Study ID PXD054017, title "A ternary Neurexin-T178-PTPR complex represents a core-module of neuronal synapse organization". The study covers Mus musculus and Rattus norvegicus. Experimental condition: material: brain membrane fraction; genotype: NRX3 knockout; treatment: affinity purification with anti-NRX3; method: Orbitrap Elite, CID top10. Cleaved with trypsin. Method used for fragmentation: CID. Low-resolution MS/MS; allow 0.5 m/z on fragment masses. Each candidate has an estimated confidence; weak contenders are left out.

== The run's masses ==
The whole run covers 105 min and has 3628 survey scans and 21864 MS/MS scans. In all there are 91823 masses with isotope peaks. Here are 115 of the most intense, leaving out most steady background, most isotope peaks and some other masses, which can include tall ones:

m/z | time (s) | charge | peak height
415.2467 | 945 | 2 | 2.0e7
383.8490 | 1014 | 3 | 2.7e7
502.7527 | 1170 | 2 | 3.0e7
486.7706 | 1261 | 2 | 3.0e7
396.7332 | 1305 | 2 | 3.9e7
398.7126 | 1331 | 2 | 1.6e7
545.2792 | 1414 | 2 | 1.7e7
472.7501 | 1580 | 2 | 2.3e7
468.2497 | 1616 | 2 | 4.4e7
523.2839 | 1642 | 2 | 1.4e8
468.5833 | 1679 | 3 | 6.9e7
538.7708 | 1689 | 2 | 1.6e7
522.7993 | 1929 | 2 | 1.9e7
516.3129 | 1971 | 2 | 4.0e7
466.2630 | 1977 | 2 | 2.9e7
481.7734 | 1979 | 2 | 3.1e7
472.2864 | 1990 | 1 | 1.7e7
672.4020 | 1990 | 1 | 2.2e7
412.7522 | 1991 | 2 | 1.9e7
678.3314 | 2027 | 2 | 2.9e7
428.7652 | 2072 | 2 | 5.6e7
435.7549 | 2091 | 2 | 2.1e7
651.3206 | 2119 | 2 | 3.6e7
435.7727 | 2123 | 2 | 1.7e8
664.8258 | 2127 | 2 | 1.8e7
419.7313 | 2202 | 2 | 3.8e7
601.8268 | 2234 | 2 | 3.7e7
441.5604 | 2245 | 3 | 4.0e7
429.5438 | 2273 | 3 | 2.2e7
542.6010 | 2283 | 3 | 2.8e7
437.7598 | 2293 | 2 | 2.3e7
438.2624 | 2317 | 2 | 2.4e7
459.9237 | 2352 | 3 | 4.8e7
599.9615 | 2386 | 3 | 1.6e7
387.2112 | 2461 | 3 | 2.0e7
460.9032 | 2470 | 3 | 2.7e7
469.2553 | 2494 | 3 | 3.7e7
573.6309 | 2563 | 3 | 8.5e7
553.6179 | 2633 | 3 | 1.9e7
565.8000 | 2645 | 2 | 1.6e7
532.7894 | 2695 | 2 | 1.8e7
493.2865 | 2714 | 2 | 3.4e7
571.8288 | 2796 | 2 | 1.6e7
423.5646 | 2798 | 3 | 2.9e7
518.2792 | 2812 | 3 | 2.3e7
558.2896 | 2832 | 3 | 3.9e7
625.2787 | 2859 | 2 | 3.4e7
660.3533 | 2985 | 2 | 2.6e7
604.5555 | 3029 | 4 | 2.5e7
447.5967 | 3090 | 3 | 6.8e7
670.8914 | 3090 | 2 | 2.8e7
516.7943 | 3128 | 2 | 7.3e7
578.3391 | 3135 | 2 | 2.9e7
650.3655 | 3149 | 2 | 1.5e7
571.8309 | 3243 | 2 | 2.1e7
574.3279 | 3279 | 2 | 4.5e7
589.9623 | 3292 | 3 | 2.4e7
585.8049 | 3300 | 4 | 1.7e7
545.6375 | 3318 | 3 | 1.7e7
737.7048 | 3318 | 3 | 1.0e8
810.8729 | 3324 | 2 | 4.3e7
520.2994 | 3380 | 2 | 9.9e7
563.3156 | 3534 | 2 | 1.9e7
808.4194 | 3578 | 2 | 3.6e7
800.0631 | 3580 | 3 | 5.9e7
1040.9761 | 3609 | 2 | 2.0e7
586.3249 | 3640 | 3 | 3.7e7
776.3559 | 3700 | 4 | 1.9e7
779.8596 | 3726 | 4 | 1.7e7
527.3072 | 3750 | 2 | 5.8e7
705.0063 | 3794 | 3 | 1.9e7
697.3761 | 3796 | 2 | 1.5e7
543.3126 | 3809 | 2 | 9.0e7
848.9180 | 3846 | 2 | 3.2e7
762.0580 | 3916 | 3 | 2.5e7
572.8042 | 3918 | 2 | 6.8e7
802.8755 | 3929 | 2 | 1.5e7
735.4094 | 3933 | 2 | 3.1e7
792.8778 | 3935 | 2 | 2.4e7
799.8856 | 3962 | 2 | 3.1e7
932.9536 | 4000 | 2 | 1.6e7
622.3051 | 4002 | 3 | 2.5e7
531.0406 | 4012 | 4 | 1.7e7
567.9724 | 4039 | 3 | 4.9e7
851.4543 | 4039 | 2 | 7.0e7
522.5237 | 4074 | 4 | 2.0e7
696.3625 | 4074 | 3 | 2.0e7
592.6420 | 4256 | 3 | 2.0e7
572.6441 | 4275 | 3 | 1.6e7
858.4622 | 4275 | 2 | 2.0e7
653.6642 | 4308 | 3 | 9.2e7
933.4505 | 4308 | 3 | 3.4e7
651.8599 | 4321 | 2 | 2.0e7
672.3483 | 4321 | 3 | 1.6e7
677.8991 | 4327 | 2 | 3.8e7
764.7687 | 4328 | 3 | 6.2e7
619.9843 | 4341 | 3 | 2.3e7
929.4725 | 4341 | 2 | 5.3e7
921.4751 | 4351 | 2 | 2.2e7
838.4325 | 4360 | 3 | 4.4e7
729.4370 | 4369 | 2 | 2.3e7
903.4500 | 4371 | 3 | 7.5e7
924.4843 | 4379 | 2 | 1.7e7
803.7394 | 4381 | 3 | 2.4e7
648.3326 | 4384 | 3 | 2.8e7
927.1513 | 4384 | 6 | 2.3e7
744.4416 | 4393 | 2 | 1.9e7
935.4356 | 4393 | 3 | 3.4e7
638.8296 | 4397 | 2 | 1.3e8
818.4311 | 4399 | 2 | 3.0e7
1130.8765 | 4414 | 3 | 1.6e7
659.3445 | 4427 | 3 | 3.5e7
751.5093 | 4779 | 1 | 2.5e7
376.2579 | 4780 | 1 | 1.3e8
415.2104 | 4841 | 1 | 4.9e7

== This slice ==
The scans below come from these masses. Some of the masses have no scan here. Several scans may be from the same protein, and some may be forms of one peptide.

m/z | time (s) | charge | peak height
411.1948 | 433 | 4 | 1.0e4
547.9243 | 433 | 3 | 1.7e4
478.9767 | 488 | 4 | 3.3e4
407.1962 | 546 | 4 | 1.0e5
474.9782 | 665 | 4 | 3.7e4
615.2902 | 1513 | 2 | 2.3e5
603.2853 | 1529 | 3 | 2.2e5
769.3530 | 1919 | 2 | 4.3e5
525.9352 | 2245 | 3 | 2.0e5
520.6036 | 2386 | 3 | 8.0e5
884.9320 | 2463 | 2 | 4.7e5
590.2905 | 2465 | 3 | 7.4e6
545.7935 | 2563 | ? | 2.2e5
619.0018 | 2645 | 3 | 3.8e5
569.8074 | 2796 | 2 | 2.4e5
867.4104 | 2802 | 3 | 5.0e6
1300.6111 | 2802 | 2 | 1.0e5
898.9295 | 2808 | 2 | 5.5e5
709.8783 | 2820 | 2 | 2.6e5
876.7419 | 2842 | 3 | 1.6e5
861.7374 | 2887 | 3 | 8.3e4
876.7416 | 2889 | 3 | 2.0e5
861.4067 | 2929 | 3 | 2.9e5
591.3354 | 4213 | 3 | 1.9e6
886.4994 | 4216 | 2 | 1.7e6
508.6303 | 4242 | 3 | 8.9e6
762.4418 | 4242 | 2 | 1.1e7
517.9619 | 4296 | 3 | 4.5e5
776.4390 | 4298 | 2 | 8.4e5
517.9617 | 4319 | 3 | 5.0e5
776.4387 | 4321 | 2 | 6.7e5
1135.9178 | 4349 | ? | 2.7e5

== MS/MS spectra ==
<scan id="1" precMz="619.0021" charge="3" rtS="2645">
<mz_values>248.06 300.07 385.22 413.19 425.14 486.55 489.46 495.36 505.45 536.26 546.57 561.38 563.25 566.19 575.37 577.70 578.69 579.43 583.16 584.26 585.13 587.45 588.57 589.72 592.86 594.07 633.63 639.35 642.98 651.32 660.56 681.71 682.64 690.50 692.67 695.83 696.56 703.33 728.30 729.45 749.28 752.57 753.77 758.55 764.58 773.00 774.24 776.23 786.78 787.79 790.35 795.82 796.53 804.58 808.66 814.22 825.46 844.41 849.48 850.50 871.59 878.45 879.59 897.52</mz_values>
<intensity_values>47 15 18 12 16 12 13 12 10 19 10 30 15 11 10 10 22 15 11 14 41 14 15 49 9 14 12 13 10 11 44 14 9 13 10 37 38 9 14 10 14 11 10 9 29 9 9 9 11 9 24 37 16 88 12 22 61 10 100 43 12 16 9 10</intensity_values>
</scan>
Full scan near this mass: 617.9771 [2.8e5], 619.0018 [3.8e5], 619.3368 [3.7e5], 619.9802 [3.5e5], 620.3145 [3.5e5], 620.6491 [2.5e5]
Candidate: GE(-18.01)APKADLNKPLYIDTK - highly likely, 85%; alternatively other - less likely, 15%
Source protein: SH3 and multiple ankyrin repeat domains protein 2 (Shank2, Q80Z38, Mus musculus)
Peaks accounted for: 248.06: y2, 639.35: y5, 752.57: y6, 849.48: y7, 489.46: y8^2+, 546.57: y9^2+, 660.56: y11^2+, 695.83: y12^2+, 808.66: y14^2+, 536.26: b6, 651.32: b7, 878.45: b9, 690.50: b13^2+, 804.58: b15^2+, 850.50: y7 iso1, 879.59: b9 iso1

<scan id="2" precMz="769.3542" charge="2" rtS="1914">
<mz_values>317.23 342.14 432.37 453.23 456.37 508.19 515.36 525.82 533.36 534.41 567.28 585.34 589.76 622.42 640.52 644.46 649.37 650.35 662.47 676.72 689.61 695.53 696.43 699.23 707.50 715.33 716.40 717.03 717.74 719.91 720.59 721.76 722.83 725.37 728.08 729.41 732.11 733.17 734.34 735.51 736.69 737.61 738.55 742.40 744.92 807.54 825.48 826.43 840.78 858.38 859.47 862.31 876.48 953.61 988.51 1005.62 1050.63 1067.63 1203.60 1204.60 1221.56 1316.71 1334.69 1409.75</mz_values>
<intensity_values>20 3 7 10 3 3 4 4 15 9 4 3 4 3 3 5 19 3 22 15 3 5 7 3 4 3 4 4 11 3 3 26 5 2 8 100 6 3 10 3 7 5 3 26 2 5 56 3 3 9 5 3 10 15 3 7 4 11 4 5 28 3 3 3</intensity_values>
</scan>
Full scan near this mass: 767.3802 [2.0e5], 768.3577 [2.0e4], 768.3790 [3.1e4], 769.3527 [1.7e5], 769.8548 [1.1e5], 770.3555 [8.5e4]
Candidate: (-17.03)-QETENKYETDLGK - almost certain, 99%
Source protein: SH3 and multiple ankyrin repeat domains protein 2 (Shank2, Q80Z38, Mus musculus)
Peaks accounted for: 317.23: y3, 432.37: y4, 533.36: y5, 662.47: y6, 825.48: y7, 953.61: y8, 1067.63: y9, 649.37: y11^2+, 342.14: b3, 585.34: b5, 876.48: b7, 1005.62: b8, 1221.56: b10, 1334.69: b11, 515.36: y5-H2O, 644.46: y6-H2O, 807.54: y7-H2O, 1050.63: y9-NH3, 1409.75: y12-NH3, 453.23: b4-H2O, 567.28: b5-H2O, 695.53: b6-H2O, 858.38: b7-H2O, 988.51: b8-NH3, 1203.60: b10-H2O, 1204.60: b10-NH3, 1316.71: b11-H2O, 826.43: y7 iso1

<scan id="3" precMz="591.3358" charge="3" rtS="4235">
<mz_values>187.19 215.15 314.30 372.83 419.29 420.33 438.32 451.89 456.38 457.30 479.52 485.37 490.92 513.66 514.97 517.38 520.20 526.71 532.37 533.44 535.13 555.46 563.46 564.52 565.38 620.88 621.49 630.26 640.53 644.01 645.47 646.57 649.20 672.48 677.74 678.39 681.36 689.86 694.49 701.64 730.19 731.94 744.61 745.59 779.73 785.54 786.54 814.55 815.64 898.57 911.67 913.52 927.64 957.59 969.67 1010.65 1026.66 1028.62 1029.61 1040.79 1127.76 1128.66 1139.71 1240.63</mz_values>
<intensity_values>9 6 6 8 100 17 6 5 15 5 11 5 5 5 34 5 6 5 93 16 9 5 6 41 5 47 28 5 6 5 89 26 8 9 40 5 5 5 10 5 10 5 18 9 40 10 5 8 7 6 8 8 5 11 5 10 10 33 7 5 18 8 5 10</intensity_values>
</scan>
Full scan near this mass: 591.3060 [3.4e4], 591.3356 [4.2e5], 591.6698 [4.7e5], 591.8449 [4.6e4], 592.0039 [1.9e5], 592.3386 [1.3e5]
Candidate: TIVAAGSVEEAVILPFR - almost certain, 99%
Source protein: SH3 and multiple ankyrin repeat domains protein 2 (Shank2, Q80Z38, Mus musculus)
Peaks accounted for: 419.29: y3, 532.37: y4, 645.47: y5, 744.61: y6, 372.83: y6^2+, 694.49: y13^2+, 730.19: y14^2+, 779.73: y15^2+, 215.15: b2, 314.30: b3, 456.38: b5, 957.59: b10, 479.52: b10^2+, 1028.62: b11, 514.97: b11^2+, 1127.76: b12, 564.52: b12^2+, 1240.63: b13, 620.88: b13^2+, 677.74: b14^2+, 927.64: y8-NH3, 438.32: b5-H2O, 1010.65: b11-H2O, 555.46: b12-H2O^2+, 187.19: a2, 485.37: a6, 420.33: y3 iso1, 457.30: b5 iso1, 533.44: y4 iso1, 646.57: y5 iso1, 745.59: y6 iso1, 1029.61: b11 iso1, 1128.66: b12 iso1

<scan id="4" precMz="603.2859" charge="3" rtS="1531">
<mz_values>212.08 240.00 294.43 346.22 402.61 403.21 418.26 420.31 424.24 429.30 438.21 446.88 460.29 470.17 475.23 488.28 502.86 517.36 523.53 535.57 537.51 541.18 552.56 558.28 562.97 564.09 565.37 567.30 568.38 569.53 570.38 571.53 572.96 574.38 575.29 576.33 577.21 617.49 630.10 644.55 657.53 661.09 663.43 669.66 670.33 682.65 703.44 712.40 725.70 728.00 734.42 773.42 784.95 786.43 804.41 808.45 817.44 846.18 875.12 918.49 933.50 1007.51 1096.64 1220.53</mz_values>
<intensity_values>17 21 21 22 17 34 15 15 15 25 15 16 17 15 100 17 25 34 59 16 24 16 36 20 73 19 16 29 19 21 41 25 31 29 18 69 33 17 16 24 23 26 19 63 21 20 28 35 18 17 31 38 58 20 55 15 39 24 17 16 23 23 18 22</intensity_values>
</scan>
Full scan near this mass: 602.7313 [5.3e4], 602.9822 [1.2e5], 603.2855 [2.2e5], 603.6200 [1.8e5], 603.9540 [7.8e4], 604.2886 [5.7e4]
Candidate: QE(-18.01)TENKYETDLGKDR - more likely than not, 80%; alternatively QET(-18.01)ENKYETDLGKDR - less likely, 5%; alternatively other - less likely, 15%
Positional isomers that this scan does not fully resolve.
Source protein: SH3 and multiple ankyrin repeat domains protein 2 (Shank2, Q80Z38, Mus musculus)
Peaks accounted for (top candidate): 418.26: y3, 475.23: y4, 703.44: y6, 804.41: y7, 403.21: y7^2+, 933.50: y8, 1096.64: y9, 669.66: y11^2+, 734.42: y12^2+, 784.95: y13^2+, 240.00: b2, 470.17: b4, 712.40: b6, 438.21: b7^2+, 502.86: b8^2+, 1220.53: b10, 817.44: b14^2+, 567.30: b5-NH3, 429.30: b7-H2O^2+, 808.45: b14-H2O^2+, 212.08: a2

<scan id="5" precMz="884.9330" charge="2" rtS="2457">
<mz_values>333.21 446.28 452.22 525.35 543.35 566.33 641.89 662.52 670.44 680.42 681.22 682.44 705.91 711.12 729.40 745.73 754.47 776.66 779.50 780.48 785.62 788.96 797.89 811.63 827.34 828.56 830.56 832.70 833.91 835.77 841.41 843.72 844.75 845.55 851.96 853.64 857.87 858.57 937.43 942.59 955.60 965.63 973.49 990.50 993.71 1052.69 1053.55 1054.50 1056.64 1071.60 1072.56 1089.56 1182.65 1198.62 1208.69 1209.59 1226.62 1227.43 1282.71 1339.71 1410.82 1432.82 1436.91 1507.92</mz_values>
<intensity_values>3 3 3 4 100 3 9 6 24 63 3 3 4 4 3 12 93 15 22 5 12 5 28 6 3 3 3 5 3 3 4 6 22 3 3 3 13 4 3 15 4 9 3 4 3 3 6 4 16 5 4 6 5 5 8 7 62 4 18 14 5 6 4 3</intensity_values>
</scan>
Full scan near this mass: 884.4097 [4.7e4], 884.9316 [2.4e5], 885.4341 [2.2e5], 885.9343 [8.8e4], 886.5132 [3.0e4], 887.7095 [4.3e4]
Candidate: SSSPAGPENYVHPLTGR - almost certain, 99%
Source protein: SH3 and multiple ankyrin repeat domains protein 2 (Shank2, Q80Z38, Mus musculus)
Peaks accounted for: 333.21: y3, 446.28: y4, 543.35: y5, 680.42: y6, 779.50: y7, 942.59: y8, 1056.64: y9, 1282.71: y11, 641.89: y11^2+, 1339.71: y12, 670.44: y12^2+, 1410.82: y13, 705.91: y13^2+, 1507.92: y14, 754.47: y14^2+, 827.34: b9, 990.50: b10, 1089.56: b11, 1226.62: b12, 525.35: y5-H2O, 566.33: b7-H2O, 973.49: b10-NH3, 1071.60: b11-H2O, 1208.69: b12-H2O, 1198.62: a12, 797.89: y15^2+ or b16^2+, 780.48: y7 iso1, 1227.43: b12 iso1

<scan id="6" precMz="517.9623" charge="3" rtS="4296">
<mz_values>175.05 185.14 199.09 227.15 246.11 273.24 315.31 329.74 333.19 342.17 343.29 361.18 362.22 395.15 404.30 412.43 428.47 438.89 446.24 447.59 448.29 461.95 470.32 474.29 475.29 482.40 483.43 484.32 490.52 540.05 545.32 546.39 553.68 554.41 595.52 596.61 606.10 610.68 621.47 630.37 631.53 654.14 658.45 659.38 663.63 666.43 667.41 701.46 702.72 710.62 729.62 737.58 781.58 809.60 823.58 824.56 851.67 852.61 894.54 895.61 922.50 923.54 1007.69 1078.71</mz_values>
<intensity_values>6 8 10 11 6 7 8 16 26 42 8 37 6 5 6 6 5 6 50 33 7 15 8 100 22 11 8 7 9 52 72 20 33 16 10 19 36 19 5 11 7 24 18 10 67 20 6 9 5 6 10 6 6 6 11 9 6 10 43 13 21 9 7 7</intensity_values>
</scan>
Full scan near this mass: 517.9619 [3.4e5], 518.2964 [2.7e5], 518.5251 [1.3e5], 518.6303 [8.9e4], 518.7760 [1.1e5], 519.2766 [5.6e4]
Candidate: LLDPSSPLALALS(+27.99)AR - highly likely, 85%; alternatively other - less likely, 15%
Source protein: SH3 and multiple ankyrin repeat domains protein 2 (Shank2, Q80Z38, Mus musculus)
Peaks accounted for: 175.05: y1, 246.11: y2, 361.18: y3, 474.29: y4, 545.32: y5, 273.24: y5^2+, 658.45: y6, 329.74: y6^2+, 470.32: y9^2+, 606.10: y12^2+, 663.63: y13^2+, 227.15: b2, 342.17: b3, 823.58: b8, 412.43: b8^2+, 894.54: b9, 447.59: b9^2+, 1007.69: b10, 1078.71: b11, 540.05: b11^2+, 596.61: b12^2+, 654.14: b13^2+, 438.89: b9-H2O^2+, 362.22: y3 iso1, 475.29: y4 iso1, 546.39: y5 iso1, 895.61: b9 iso1

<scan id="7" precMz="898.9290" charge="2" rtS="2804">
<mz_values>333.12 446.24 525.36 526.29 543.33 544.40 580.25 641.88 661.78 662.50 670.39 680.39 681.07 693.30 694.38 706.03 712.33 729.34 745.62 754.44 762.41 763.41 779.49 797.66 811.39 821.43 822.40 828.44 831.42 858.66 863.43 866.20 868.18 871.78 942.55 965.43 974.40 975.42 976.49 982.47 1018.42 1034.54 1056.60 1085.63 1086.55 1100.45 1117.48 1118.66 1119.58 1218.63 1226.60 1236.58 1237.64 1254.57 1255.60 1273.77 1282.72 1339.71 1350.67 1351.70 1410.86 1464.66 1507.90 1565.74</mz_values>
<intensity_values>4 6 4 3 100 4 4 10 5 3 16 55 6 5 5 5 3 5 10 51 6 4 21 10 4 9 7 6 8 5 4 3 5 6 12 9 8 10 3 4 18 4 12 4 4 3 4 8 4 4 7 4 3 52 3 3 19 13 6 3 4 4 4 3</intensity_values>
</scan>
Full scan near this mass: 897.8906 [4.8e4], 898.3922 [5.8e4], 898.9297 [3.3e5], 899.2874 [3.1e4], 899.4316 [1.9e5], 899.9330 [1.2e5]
Relative to scan 5, the neutral mass is about 27.99 Da heavier. Recurring here: that scan's y11, y11^2+, y12, y12^2+, y13, y13^2+, y14 and y14^2+. Shifted by that mass: that scan's b10 to 1018.42, b11 to 1117.48, b12 to 1254.57.
Candidate: (+27.99)-SSSPAGPENYVHPLTGR - about even, 55%; alternatively S(+27.99)SSPAGPENYVHPLTGR - less likely, 15%; alternatively SS(+27.99)SPAGPENYVHPLTGR - less likely, 15%; alternatively other - less likely, 15%
Positional isomers that this scan does not fully resolve.
Source protein: SH3 and multiple ankyrin repeat domains protein 2 (Shank2, Q80Z38, Mus musculus)
Peaks accounted for (top candidate): 333.12: y3, 446.24: y4, 543.33: y5, 680.39: y6, 779.49: y7, 942.55: y8, 1056.60: y9, 1282.72: y11, 641.88: y11^2+, 1339.71: y12, 670.39: y12^2+, 1410.86: y13, 706.03: y13^2+, 1507.90: y14, 754.44: y14^2+, 1018.42: b10, 1117.48: b11, 1254.57: b12, 1464.66: b14, 1565.74: b15, 525.36: y5-H2O, 662.50: y6-H2O, 762.41: y7-NH3, 745.62: y14-H2O^2+, 1100.45: b11-NH3, 1236.58: b12-H2O, 1226.60: a12, 544.40: y5 iso1, 1255.60: b12 iso1

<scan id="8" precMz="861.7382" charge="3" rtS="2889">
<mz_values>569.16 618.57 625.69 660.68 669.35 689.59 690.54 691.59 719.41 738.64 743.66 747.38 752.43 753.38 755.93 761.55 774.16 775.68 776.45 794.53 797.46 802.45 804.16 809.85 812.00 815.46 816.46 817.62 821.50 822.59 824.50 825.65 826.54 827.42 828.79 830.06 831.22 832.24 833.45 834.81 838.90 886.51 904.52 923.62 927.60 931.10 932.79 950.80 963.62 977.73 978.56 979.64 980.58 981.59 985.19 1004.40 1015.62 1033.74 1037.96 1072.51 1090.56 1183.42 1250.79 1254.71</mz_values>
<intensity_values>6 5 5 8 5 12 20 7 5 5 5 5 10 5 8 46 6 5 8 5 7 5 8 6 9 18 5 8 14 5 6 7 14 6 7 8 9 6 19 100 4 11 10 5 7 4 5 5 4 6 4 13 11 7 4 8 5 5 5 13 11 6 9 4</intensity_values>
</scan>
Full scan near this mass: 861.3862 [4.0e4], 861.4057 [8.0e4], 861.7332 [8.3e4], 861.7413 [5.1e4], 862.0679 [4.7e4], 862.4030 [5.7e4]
Candidate: ELENHFLGGGEAGAQ(-17.03)GEAGGPLSSTSK - less likely, 25%; alternatively ELEN(-17.03)HFLGGGEAGAQGEAGGPLSSTSK - less likely, 10%; alternatively other - more likely than not, 65%
Positional isomers that this scan does not fully resolve.
Source protein: SH3 and multiple ankyrin repeat domains protein 2 (Shank2, Q80Z38, Mus musculus), if the peptide is right
Peaks accounted for (top candidate): 719.41: y7, 776.45: y8, 833.45: y9, 904.52: y10, 1090.56: y12, 747.38: b15^2+, 815.46: y9-H2O, 886.51: y10-H2O, 752.43: b6-H2O, 1072.51: y12-H2O or b23-H2O^2+

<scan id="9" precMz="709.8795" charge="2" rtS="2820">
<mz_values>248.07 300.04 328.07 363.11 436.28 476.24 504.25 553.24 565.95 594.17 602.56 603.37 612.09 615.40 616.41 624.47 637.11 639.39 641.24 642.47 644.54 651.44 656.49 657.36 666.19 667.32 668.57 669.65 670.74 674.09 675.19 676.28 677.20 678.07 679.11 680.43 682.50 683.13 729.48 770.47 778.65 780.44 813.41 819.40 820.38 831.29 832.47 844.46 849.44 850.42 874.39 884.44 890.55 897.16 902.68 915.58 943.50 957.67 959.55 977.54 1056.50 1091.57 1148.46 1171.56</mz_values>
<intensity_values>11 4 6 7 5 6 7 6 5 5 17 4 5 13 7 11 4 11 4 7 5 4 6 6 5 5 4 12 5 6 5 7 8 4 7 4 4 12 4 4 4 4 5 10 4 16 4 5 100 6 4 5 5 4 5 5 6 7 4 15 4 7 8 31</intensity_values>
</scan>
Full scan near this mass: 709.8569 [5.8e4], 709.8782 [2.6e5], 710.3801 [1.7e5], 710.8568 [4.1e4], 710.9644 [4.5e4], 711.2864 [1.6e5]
Relative to scan 1, the neutral mass is about 436.24 Da lighter. The peaks in common include that scan's y2, y5 and y7.
Candidate: (+27.99)-ADLNKPLYIDTK - more likely than not, 75%; alternatively other - less likely, 25%
Source protein: SH3 and multiple ankyrin repeat domains protein 2 (Shank2, Q80Z38, Mus musculus), if the peptide is right
Peaks accounted for: 248.07: y2, 363.11: y3, 476.24: y4, 639.39: y5, 849.44: y7, 977.54: y8, 1091.57: y9, 328.07: b3, 667.32: b6, 780.44: b7, 943.50: b8, 1056.50: b9, 1171.56: b10, 959.55: y8-H2O, 553.24: b5-NH3, 300.04: a3, 850.42: y7 iso1

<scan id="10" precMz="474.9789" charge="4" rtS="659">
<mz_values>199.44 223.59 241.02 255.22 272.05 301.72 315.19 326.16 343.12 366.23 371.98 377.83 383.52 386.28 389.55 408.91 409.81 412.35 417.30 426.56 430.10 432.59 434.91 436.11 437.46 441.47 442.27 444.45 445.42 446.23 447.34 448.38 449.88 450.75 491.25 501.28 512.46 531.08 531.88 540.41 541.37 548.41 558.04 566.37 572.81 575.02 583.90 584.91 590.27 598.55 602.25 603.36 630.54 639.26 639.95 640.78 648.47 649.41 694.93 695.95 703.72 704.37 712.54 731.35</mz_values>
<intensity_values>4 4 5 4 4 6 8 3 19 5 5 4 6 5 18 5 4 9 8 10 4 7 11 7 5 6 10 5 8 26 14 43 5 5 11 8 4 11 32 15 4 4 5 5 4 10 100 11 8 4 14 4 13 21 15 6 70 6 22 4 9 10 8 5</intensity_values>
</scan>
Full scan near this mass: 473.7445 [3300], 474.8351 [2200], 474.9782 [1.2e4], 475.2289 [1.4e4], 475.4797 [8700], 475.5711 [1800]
Candidate: DRAMQESQQGHKGEAPK - almost certain, 99%
Source protein: SH3 and multiple ankyrin repeat domains protein 2 (Shank2, Q80Z38, Mus musculus)
Peaks accounted for: 501.28: y5, 412.35: y8^2+, 540.41: y10^2+, 583.90: y11^2+, 648.47: y12^2+, 712.54: y13^2+, 272.05: b2, 343.12: b3, 602.25: b5, 731.35: b6, 446.23: a4, 603.36: b5 iso1

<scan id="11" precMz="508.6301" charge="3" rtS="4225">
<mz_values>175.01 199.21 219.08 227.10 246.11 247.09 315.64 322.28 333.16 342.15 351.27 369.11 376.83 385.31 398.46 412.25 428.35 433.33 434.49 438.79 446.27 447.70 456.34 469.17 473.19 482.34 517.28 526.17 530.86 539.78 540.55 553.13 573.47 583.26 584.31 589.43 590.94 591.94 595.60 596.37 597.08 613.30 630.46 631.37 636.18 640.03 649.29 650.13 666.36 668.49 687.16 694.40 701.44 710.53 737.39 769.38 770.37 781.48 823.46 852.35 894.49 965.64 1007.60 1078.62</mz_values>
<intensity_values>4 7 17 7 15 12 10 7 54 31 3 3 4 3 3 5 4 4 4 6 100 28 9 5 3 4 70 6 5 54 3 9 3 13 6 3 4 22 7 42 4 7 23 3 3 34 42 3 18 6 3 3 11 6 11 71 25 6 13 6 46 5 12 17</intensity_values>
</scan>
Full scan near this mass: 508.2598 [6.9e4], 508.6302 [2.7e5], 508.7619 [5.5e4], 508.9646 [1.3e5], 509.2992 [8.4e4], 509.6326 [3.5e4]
Compared with scan 6, this peptide measures about 28.00 Da lighter. Recurring here: scan 6's b8^2+, b9, b9^2+, b10, b11, b11^2+, b12^2+ and y2. Moved by the same mass, divided by the ion's charge: scan 6's b13^2+ to 640.03, y3 to 333.16, y4 to 446.27, y5 to 517.28, y6 to 630.46.
Candidate: LLDPSSPLALALSAR - almost certain, 99%
Source protein: SH3 and multiple ankyrin repeat domains protein 2 (Shank2, Q80Z38, Mus musculus)
Peaks accounted for: 246.11: y2, 333.16: y3, 446.27: y4, 517.28: y5, 630.46: y6, 315.64: y6^2+, 701.44: y7, 351.27: y7^2+, 456.34: y9^2+, 591.94: y12^2+, 649.29: y13^2+, 227.10: b2, 342.15: b3, 526.17: b5, 613.30: b6, 823.46: b8, 412.25: b8^2+, 894.49: b9, 447.70: b9^2+, 1007.60: b10, 1078.62: b11, 539.78: b11^2+, 596.37: b12^2+, 640.03: b13^2+, 428.35: y4-H2O, 438.79: b9-H2O^2+, 530.86: b11-H2O^2+, 666.36: b14-H2O^2+, 199.21: a2, 631.37: y6 iso1

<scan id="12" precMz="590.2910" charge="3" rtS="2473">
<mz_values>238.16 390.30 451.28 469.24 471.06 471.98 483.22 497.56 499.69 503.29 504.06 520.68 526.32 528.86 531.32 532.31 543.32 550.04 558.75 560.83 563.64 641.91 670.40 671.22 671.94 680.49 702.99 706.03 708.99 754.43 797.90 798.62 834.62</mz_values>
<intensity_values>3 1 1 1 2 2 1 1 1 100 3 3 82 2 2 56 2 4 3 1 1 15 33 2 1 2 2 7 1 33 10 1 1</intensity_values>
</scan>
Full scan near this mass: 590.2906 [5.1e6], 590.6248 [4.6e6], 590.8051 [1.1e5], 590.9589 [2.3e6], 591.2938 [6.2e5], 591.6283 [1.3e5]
Same neutral mass as scan 5, at another charge and at about the same time. Shared peaks include scan 5's y5, y11^2+, y12^2+, y13^2+ and y14^2+.
Candidate: SSSPAGPENYVHPLTGR - almost certain, 99%
Source protein: SH3 and multiple ankyrin repeat domains protein 2 (Shank2, Q80Z38, Mus musculus)
Peaks accounted for: 543.32: y5, 641.91: y11^2+, 670.40: y12^2+, 706.03: y13^2+, 754.43: y14^2+, 503.29: y14^3+, 532.31: y15^3+, 526.32: y5-NH3 or y15-H2O^3+, 797.90: b16^2+ or y15^2+

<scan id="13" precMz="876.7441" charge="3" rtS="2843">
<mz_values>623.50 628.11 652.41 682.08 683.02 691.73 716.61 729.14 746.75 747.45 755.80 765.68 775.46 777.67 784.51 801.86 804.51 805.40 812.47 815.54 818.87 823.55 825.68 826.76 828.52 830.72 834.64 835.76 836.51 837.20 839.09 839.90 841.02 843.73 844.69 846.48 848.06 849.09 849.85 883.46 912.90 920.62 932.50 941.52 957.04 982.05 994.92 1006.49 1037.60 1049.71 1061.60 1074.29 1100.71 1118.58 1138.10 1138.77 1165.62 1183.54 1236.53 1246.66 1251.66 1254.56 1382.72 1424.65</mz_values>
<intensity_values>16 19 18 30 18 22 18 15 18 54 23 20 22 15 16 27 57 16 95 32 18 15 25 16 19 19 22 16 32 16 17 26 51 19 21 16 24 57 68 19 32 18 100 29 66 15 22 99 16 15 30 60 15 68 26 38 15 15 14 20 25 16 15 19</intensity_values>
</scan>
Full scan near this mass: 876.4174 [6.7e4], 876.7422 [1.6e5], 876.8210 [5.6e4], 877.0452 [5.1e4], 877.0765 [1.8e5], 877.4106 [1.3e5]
Candidate: ELENHFLGGGEAGAQGEAGGPLS(+27.99)STSK - less likely, 10%; alternatively ELENHFLGGGEAGAQGEAGGPLSS(+27.99)TSK - less likely, 10%; alternatively ELENHFLGGGEAGAQGEAGGPLSSTS(+27.99)K - less likely, 10%; alternatively ELENHFLGGGEAGAQGEAGGPLSST(+27.99)SK - less likely, 5%; alternatively other - more likely than not, 65%
Positional isomers that this scan does not fully resolve.
Source protein: SH3 and multiple ankyrin repeat domains protein 2 (Shank2, Q80Z38, Mus musculus), if the peptide is right
Peaks accounted for (top candidate): 747.45: y7, 804.51: y8, 932.50: y10, 1061.60: y11, 1118.58: y12, 1246.66: y13, 883.46: b7, 1183.54: b11, 1254.56: b12, 1382.72: b14, 784.51: b16^2+, 849.09: b17^2+, 912.90: b19^2+, 941.52: b20^2+, 1165.62: b11-H2O, 775.46: b16-H2O^2+, 839.90: b17-H2O^2+, 1138.77: b24-H2O^2+, 1037.60: b22-H2O^2+ or b10-NH3, 805.40: y8 iso1

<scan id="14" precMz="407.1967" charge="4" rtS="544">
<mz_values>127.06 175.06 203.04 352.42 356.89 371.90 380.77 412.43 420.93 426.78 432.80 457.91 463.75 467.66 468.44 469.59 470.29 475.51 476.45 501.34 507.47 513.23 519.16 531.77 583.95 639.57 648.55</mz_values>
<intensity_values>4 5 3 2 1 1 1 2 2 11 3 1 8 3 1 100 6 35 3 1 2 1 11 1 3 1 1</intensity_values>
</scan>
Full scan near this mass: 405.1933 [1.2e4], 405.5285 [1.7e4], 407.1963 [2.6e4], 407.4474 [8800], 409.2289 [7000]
Candidate: AMQESQQGHKGEAPK - almost certain, 99%
Source protein: SH3 and multiple ankyrin repeat domains protein 2 (Shank2, Q80Z38, Mus musculus)
Peaks accounted for: 412.43: y8^2+, 583.95: y11^2+, 432.80: y12^3+, 475.51: y13^3+, 203.04: b2, 426.78: y12-H2O^3+, 175.06: a2, 469.59: y13-H2O^3+ or y13-NH3^3+, 519.16: y14^3+ or a5

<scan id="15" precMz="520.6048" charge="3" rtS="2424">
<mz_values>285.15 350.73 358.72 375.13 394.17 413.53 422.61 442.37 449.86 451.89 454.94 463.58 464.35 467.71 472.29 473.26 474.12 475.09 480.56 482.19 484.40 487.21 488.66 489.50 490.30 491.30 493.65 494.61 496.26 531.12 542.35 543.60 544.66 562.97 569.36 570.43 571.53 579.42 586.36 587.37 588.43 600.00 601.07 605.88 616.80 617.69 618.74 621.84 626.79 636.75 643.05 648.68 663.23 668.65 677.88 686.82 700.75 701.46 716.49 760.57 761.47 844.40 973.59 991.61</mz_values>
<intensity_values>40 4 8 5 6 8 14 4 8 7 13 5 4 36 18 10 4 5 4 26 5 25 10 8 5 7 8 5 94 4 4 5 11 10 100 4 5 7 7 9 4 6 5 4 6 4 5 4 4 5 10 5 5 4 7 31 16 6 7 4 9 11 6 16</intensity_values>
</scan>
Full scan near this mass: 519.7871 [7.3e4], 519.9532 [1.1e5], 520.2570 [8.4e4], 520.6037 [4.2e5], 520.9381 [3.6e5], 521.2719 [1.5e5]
Candidate: MRPSVESGFPPVTR - almost certain, 99%
Source protein: SH3 and multiple ankyrin repeat domains protein 2 (Shank2, Q80Z38, Mus musculus)
Peaks accounted for: 569.36: y5, 285.15: y5^2+, 716.49: y6, 844.40: b8, 422.61: b8^2+, 991.61: b9, 496.26: b9^2+, 643.05: b12^2+, 472.29: y4 or b4, 544.66: b10^2+ or y10^2+, 570.43: y5 iso1

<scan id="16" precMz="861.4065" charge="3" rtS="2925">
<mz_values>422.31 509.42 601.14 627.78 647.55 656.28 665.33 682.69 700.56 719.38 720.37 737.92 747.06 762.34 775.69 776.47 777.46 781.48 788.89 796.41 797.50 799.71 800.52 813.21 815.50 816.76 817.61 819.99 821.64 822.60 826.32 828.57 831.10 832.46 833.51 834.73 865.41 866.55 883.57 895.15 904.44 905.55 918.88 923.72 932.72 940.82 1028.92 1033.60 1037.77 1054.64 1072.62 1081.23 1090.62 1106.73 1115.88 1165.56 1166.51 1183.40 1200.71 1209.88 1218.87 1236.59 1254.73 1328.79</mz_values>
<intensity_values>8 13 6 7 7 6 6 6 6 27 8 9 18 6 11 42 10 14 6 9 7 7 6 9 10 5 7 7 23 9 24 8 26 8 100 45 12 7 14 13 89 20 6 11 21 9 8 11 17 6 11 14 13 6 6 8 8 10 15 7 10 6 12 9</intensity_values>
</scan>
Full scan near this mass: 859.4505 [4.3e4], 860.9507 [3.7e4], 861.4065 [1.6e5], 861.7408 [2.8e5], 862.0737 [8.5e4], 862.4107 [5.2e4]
Candidate: not identified

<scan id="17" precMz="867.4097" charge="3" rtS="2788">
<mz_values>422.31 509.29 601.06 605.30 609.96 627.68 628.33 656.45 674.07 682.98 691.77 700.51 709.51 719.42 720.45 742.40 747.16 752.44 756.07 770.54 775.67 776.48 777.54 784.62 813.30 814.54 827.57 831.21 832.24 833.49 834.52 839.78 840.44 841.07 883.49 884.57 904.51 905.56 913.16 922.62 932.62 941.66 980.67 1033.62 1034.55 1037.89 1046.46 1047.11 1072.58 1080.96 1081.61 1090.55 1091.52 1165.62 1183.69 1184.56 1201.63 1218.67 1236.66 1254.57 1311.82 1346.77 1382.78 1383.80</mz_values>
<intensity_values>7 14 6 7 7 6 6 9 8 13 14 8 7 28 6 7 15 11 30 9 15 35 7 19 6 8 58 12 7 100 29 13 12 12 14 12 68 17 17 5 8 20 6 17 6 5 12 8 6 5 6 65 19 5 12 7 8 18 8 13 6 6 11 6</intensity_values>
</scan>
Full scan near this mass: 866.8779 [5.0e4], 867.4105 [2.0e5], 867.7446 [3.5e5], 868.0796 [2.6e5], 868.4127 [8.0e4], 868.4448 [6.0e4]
Candidate: ELENHFLGGGEAGAQGEAGGPLSSTSK - almost certain, 99%
Source protein: SH3 and multiple ankyrin repeat domains protein 2 (Shank2, Q80Z38, Mus musculus)
Peaks accounted for: 422.31: y4, 509.29: y5, 719.42: y7, 776.48: y8, 833.49: y9, 904.51: y10, 1033.62: y11, 1090.55: y12, 1218.67: y13, 609.96: y13^2+, 1346.77: y15, 674.07: y15^2+, 709.51: y16^2+, 831.21: y19^2+, 883.49: b7, 1183.69: b11, 1254.57: b12, 656.45: b13^2+, 1382.78: b14, 691.77: b14^2+, 756.07: b15^2+, 784.62: b16^2+, 913.16: b19^2+, 941.66: b20^2+, 1046.46: b22^2+, 1072.58: y12-H2O, 1201.63: y13-NH3, 700.51: y16-H2O^2+, 752.44: b6-H2O, 1165.62: b11-H2O, 682.98: b14-H2O^2+, 932.62: b20-H2O^2+, 742.40: a6, 720.45: y7 iso1, 777.54: y8 iso1, 834.52: y9 iso1, 905.56: y10 iso1, 1034.55: y11 iso1, 1091.52: y12 iso1, 1184.56: b11 iso1, 1383.80: b14 iso1

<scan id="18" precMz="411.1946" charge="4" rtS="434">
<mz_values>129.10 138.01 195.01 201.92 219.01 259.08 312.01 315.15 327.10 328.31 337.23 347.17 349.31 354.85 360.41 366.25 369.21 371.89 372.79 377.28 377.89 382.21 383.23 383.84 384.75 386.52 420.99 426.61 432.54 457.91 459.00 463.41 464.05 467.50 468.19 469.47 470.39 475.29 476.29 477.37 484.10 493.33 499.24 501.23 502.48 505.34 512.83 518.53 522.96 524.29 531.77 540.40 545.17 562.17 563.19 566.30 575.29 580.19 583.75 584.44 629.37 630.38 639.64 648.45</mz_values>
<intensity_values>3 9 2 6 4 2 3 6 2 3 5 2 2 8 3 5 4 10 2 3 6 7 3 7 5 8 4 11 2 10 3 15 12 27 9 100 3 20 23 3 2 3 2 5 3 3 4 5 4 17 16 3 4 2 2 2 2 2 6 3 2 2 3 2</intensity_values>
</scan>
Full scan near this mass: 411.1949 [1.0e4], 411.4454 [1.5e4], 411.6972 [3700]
Candidate: AM(+15.99)QESQQGHKGEAPK - almost certain, 99%
Source protein: SH3 and multiple ankyrin repeat domains protein 2 (Shank2, Q80Z38, Mus musculus)
Peaks accounted for: 501.23: y5, 629.37: y6, 475.29: y13^3+, 524.29: y14^3+, 219.01: b2, 347.17: b3, 563.19: b5, 469.47: y13-H2O^3+, 476.29: y9^2+ or b4, 531.77: y10-NH3^2+ or y10-H2O^2+

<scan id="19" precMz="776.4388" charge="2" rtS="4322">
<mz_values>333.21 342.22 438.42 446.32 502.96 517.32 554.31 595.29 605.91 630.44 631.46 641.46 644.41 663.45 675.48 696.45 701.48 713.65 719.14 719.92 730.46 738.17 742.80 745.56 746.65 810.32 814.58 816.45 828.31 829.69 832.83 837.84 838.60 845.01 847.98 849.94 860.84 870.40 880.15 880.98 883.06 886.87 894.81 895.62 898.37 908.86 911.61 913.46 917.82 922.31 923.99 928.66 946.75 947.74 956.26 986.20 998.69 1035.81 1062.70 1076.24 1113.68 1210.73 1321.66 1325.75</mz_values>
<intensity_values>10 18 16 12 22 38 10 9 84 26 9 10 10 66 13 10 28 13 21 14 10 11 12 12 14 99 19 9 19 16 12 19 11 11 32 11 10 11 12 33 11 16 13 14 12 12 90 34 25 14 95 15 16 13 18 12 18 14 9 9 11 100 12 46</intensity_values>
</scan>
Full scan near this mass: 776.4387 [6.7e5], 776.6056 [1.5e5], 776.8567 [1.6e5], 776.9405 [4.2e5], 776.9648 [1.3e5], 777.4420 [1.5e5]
The same neutral mass as scan 6, in a different charge state and at about the same time. A modification may sit on another residue here, which would move the fragments between the two sites. Shared peaks include scan 6's b3, y12^2+ and y13^2+.
Candidate: LLDPS(+27.99)SPLALALSAR - highly likely, 90%
Source protein: SH3 and multiple ankyrin repeat domains protein 2 (Shank2, Q80Z38, Mus musculus)
Peaks accounted for: 333.21: y3, 446.32: y4, 517.32: y5, 630.44: y6, 701.48: y7, 814.58: y8, 911.61: y9, 998.69: y10, 1113.68: y11, 1210.73: y12, 605.91: y12^2+, 1325.75: y13, 663.45: y13^2+, 342.22: b3, 554.31: b5, 641.46: b6, 631.46: y6 iso1

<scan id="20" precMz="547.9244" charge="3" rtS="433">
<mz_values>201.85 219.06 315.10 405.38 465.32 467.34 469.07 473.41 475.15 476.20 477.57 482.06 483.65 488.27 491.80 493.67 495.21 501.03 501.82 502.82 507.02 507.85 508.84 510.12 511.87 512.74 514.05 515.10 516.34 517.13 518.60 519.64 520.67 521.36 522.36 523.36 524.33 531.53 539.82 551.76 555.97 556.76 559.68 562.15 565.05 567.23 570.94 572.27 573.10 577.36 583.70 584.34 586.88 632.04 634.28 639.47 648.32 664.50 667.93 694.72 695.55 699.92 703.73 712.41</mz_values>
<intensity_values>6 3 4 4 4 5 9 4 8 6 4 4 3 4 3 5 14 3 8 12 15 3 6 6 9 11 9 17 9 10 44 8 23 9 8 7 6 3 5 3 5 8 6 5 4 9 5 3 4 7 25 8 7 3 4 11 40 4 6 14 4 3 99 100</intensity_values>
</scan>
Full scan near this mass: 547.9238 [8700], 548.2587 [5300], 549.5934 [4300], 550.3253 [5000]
Against scan 10, this peptide measures about 255.14 Da lighter. Recurring here: scan 10's y11^2+, y12^2+ and y13^2+.
Candidate: AM(+15.99)QESQQGHKGEAPK - highly likely, 95%
Source protein: SH3 and multiple ankyrin repeat domains protein 2 (Shank2, Q80Z38, Mus musculus)
Peaks accounted for: 583.70: y11^2+, 648.32: y12^2+, 712.41: y13^2+, 219.06: b2, 507.02: b9^2+, 639.47: y12-H2O^2+

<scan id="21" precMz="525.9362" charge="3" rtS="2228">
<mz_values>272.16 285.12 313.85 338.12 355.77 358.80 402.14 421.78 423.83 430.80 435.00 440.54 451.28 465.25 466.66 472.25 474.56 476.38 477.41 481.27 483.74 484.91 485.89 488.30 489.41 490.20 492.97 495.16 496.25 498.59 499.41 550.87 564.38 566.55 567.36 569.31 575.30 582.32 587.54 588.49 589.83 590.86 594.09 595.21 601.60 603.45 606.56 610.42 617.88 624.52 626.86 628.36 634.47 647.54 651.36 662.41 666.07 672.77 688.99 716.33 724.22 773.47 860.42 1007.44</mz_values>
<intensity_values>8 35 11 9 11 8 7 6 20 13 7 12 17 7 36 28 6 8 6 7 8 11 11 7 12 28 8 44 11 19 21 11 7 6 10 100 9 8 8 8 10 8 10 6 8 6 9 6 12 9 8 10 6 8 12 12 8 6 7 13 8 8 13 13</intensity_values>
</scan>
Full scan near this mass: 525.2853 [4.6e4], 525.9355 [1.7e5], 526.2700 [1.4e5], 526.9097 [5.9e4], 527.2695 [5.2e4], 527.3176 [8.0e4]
Compared with scan 15, this peptide measures about 15.99 Da heavier. Shared peaks include scan 15's y5 and y5^2+. Shifted by that mass: scan 15's b9 to 1007.44.
Candidate: M(+15.99)RPSVESGFPPVTR - almost certain, 99%
Source protein: SH3 and multiple ankyrin repeat domains protein 2 (Shank2, Q80Z38, Mus musculus)
Peaks accounted for: 472.25: y4, 569.31: y5, 285.12: y5^2+, 773.47: y7, 495.16: y9^2+, 588.49: y11^2+, 488.30: b4, 402.14: b7^2+, 1007.44: b9, 601.60: b11^2+, 430.80: b8^2+ or y8^2+, 716.33: b6 or y6, 860.42: y8 or b8

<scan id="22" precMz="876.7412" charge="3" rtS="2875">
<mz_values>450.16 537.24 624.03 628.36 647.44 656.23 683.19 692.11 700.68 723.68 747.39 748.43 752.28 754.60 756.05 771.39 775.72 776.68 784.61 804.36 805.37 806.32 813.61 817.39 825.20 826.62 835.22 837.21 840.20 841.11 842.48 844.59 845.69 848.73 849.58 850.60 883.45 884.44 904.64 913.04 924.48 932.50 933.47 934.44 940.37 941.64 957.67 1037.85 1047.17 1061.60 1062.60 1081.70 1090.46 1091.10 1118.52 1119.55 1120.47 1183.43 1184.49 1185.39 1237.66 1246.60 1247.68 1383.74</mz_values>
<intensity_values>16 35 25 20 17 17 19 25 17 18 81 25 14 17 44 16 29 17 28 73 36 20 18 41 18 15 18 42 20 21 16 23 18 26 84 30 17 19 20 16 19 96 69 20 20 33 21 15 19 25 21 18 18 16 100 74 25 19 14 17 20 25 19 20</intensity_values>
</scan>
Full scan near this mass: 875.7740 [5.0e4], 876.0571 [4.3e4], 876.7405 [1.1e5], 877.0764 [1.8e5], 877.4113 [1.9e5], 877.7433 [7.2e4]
Candidate: ELENHFLGGGEAGAQGEAGGPLSSTS(+27.99)K - less likely, 35%; alternatively ELENHFLGGGEAGAQGEAGGPLSS(+27.99)TSK - less likely, 30%; alternatively ELENHFLGGGEAGAQGEAGGPLSST(+27.99)SK - less likely, 15%; alternatively ELENHFLGGGEAGAQGEAGGPLS(+27.99)STSK - less likely, 10%
Positional isomers that this scan does not fully resolve.
Source protein: SH3 and multiple ankyrin repeat domains protein 2 (Shank2, Q80Z38, Mus musculus)
Peaks accounted for (top candidate): 450.16: y4, 537.24: y5, 747.39: y7, 804.36: y8, 932.50: y10, 1061.60: y11, 1118.52: y12, 1246.60: y13, 624.03: y13^2+, 723.68: y16^2+, 883.45: b7, 940.37: b8, 656.23: b13^2+, 692.11: b14^2+, 756.05: b15^2+, 784.61: b16^2+, 884.44: b18^2+, 913.04: b19^2+, 941.64: b20^2+, 1090.46: b23^2+, 647.44: b13-H2O^2+, 748.43: y7 iso1, 805.37: y8 iso1, 933.47: y10 iso1, 1062.60: y11 iso1, 1119.55: y12 iso1, 1247.68: y13 iso1

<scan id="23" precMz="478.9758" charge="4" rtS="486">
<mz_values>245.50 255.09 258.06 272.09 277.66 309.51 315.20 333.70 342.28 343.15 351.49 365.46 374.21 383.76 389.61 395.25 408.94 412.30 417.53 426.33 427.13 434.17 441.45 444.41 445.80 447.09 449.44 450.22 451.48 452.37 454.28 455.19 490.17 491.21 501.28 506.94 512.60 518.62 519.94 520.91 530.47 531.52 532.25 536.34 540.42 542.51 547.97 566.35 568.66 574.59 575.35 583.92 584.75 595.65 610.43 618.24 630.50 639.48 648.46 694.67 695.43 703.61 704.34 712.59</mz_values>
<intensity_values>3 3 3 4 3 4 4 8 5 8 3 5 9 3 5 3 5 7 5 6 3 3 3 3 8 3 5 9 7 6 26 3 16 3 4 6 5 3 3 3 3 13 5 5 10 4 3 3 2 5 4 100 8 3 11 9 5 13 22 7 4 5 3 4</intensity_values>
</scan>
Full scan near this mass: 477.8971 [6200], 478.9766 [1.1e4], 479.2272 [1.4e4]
Compared with scan 10, the neutral mass is about 15.99 Da heavier. The peaks in common include scan 10's b2, b3, y5, y10^2+, y11^2+ and y12^2+. Moved by the same mass: that scan's b5 to 618.24.
Candidate: DRAM(+15.99)QESQQGHKGEAPK - almost certain, 99%
Source protein: SH3 and multiple ankyrin repeat domains protein 2 (Shank2, Q80Z38, Mus musculus)
Peaks accounted for: 501.28: y5, 540.42: y10^2+, 583.92: y11^2+, 648.46: y12^2+, 272.09: b2, 343.15: b3, 490.17: b4, 618.24: b5, 374.21: b6^2+, 531.52: y10-H2O^2+, 639.48: y12-H2O^2+, 491.21: b4 iso1

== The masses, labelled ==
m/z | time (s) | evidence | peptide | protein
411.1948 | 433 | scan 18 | AM(+15.99)QESQQGHKGEAPK | Shank2
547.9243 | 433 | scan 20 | AM(+15.99)QESQQGHKGEAPK | Shank2
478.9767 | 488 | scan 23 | DRAM(+15.99)QESQQGHKGEAPK | Shank2
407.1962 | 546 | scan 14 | AMQESQQGHKGEAPK | Shank2
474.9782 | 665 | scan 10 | DRAMQESQQGHKGEAPK | Shank2
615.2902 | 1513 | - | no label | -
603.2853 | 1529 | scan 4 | QE(-18.01)TENKYETDLGKDR (site uncertain) | Shank2
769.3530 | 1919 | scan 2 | (-17.03)-QETENKYETDLGK | Shank2
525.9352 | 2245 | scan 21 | M(+15.99)RPSVESGFPPVTR | Shank2
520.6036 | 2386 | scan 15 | MRPSVESGFPPVTR | Shank2
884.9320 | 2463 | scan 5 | SSSPAGPENYVHPLTGR | Shank2
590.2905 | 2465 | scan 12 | SSSPAGPENYVHPLTGR | Shank2
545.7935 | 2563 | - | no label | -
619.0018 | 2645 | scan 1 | GE(-18.01)APKADLNKPLYIDTK | Shank2
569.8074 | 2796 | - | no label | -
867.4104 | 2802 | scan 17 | ELENHFLGGGEAGAQGEAGGPLSSTSK | Shank2
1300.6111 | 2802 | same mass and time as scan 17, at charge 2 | ELENHFLGGGEAGAQGEAGGPLSSTSK | Shank2
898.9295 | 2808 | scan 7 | (+27.99)-SSSPAGPENYVHPLTGR (site uncertain) | Shank2
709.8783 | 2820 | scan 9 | (+27.99)-ADLNKPLYIDTK (uncertain) | Shank2, if the peptide is right
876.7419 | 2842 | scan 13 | ELENHFLGGGEAGAQGEAGGPLS(+27.99)STSK (only a guess) | Shank2, if the peptide is right
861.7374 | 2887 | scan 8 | ELENHFLGGGEAGAQ(-17.03)GEAGGPLSSTSK (only a guess) | Shank2, if the peptide is right
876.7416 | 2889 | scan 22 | ELENHFLGGGEAGAQGEAGGPLSSTS(+27.99)K (site uncertain) | Shank2
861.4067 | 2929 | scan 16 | no label | -
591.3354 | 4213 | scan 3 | TIVAAGSVEEAVILPFR | Shank2
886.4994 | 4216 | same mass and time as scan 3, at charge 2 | TIVAAGSVEEAVILPFR | Shank2
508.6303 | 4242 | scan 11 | LLDPSSPLALALSAR | Shank2
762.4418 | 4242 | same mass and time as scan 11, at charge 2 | LLDPSSPLALALSAR | Shank2
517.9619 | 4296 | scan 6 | LLDPSSPLALALS(+27.99)AR | Shank2
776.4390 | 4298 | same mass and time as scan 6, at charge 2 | LLDPSSPLALALS(+27.99)AR | Shank2
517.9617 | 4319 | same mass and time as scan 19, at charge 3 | LLDPS(+27.99)SPLALALSAR | Shank2
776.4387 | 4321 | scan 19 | LLDPS(+27.99)SPLALALSAR | Shank2
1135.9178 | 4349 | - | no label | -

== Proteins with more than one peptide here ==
- Scans 1, 2, 3, 4, 5, 6, 7, 10, 11, 12, 14, 15, 17, 18, 19, 20, 21, 22 and 23: 10 peptides of SH3 and multiple ankyrin repeat domains protein 2 (Shank2, Q80Z38, Mus musculus). These scans cover residues 777-803, 817-891, 901-915 and 999-1015 of its 1476 residues. Scans 8, 9 and 13 may belong here too.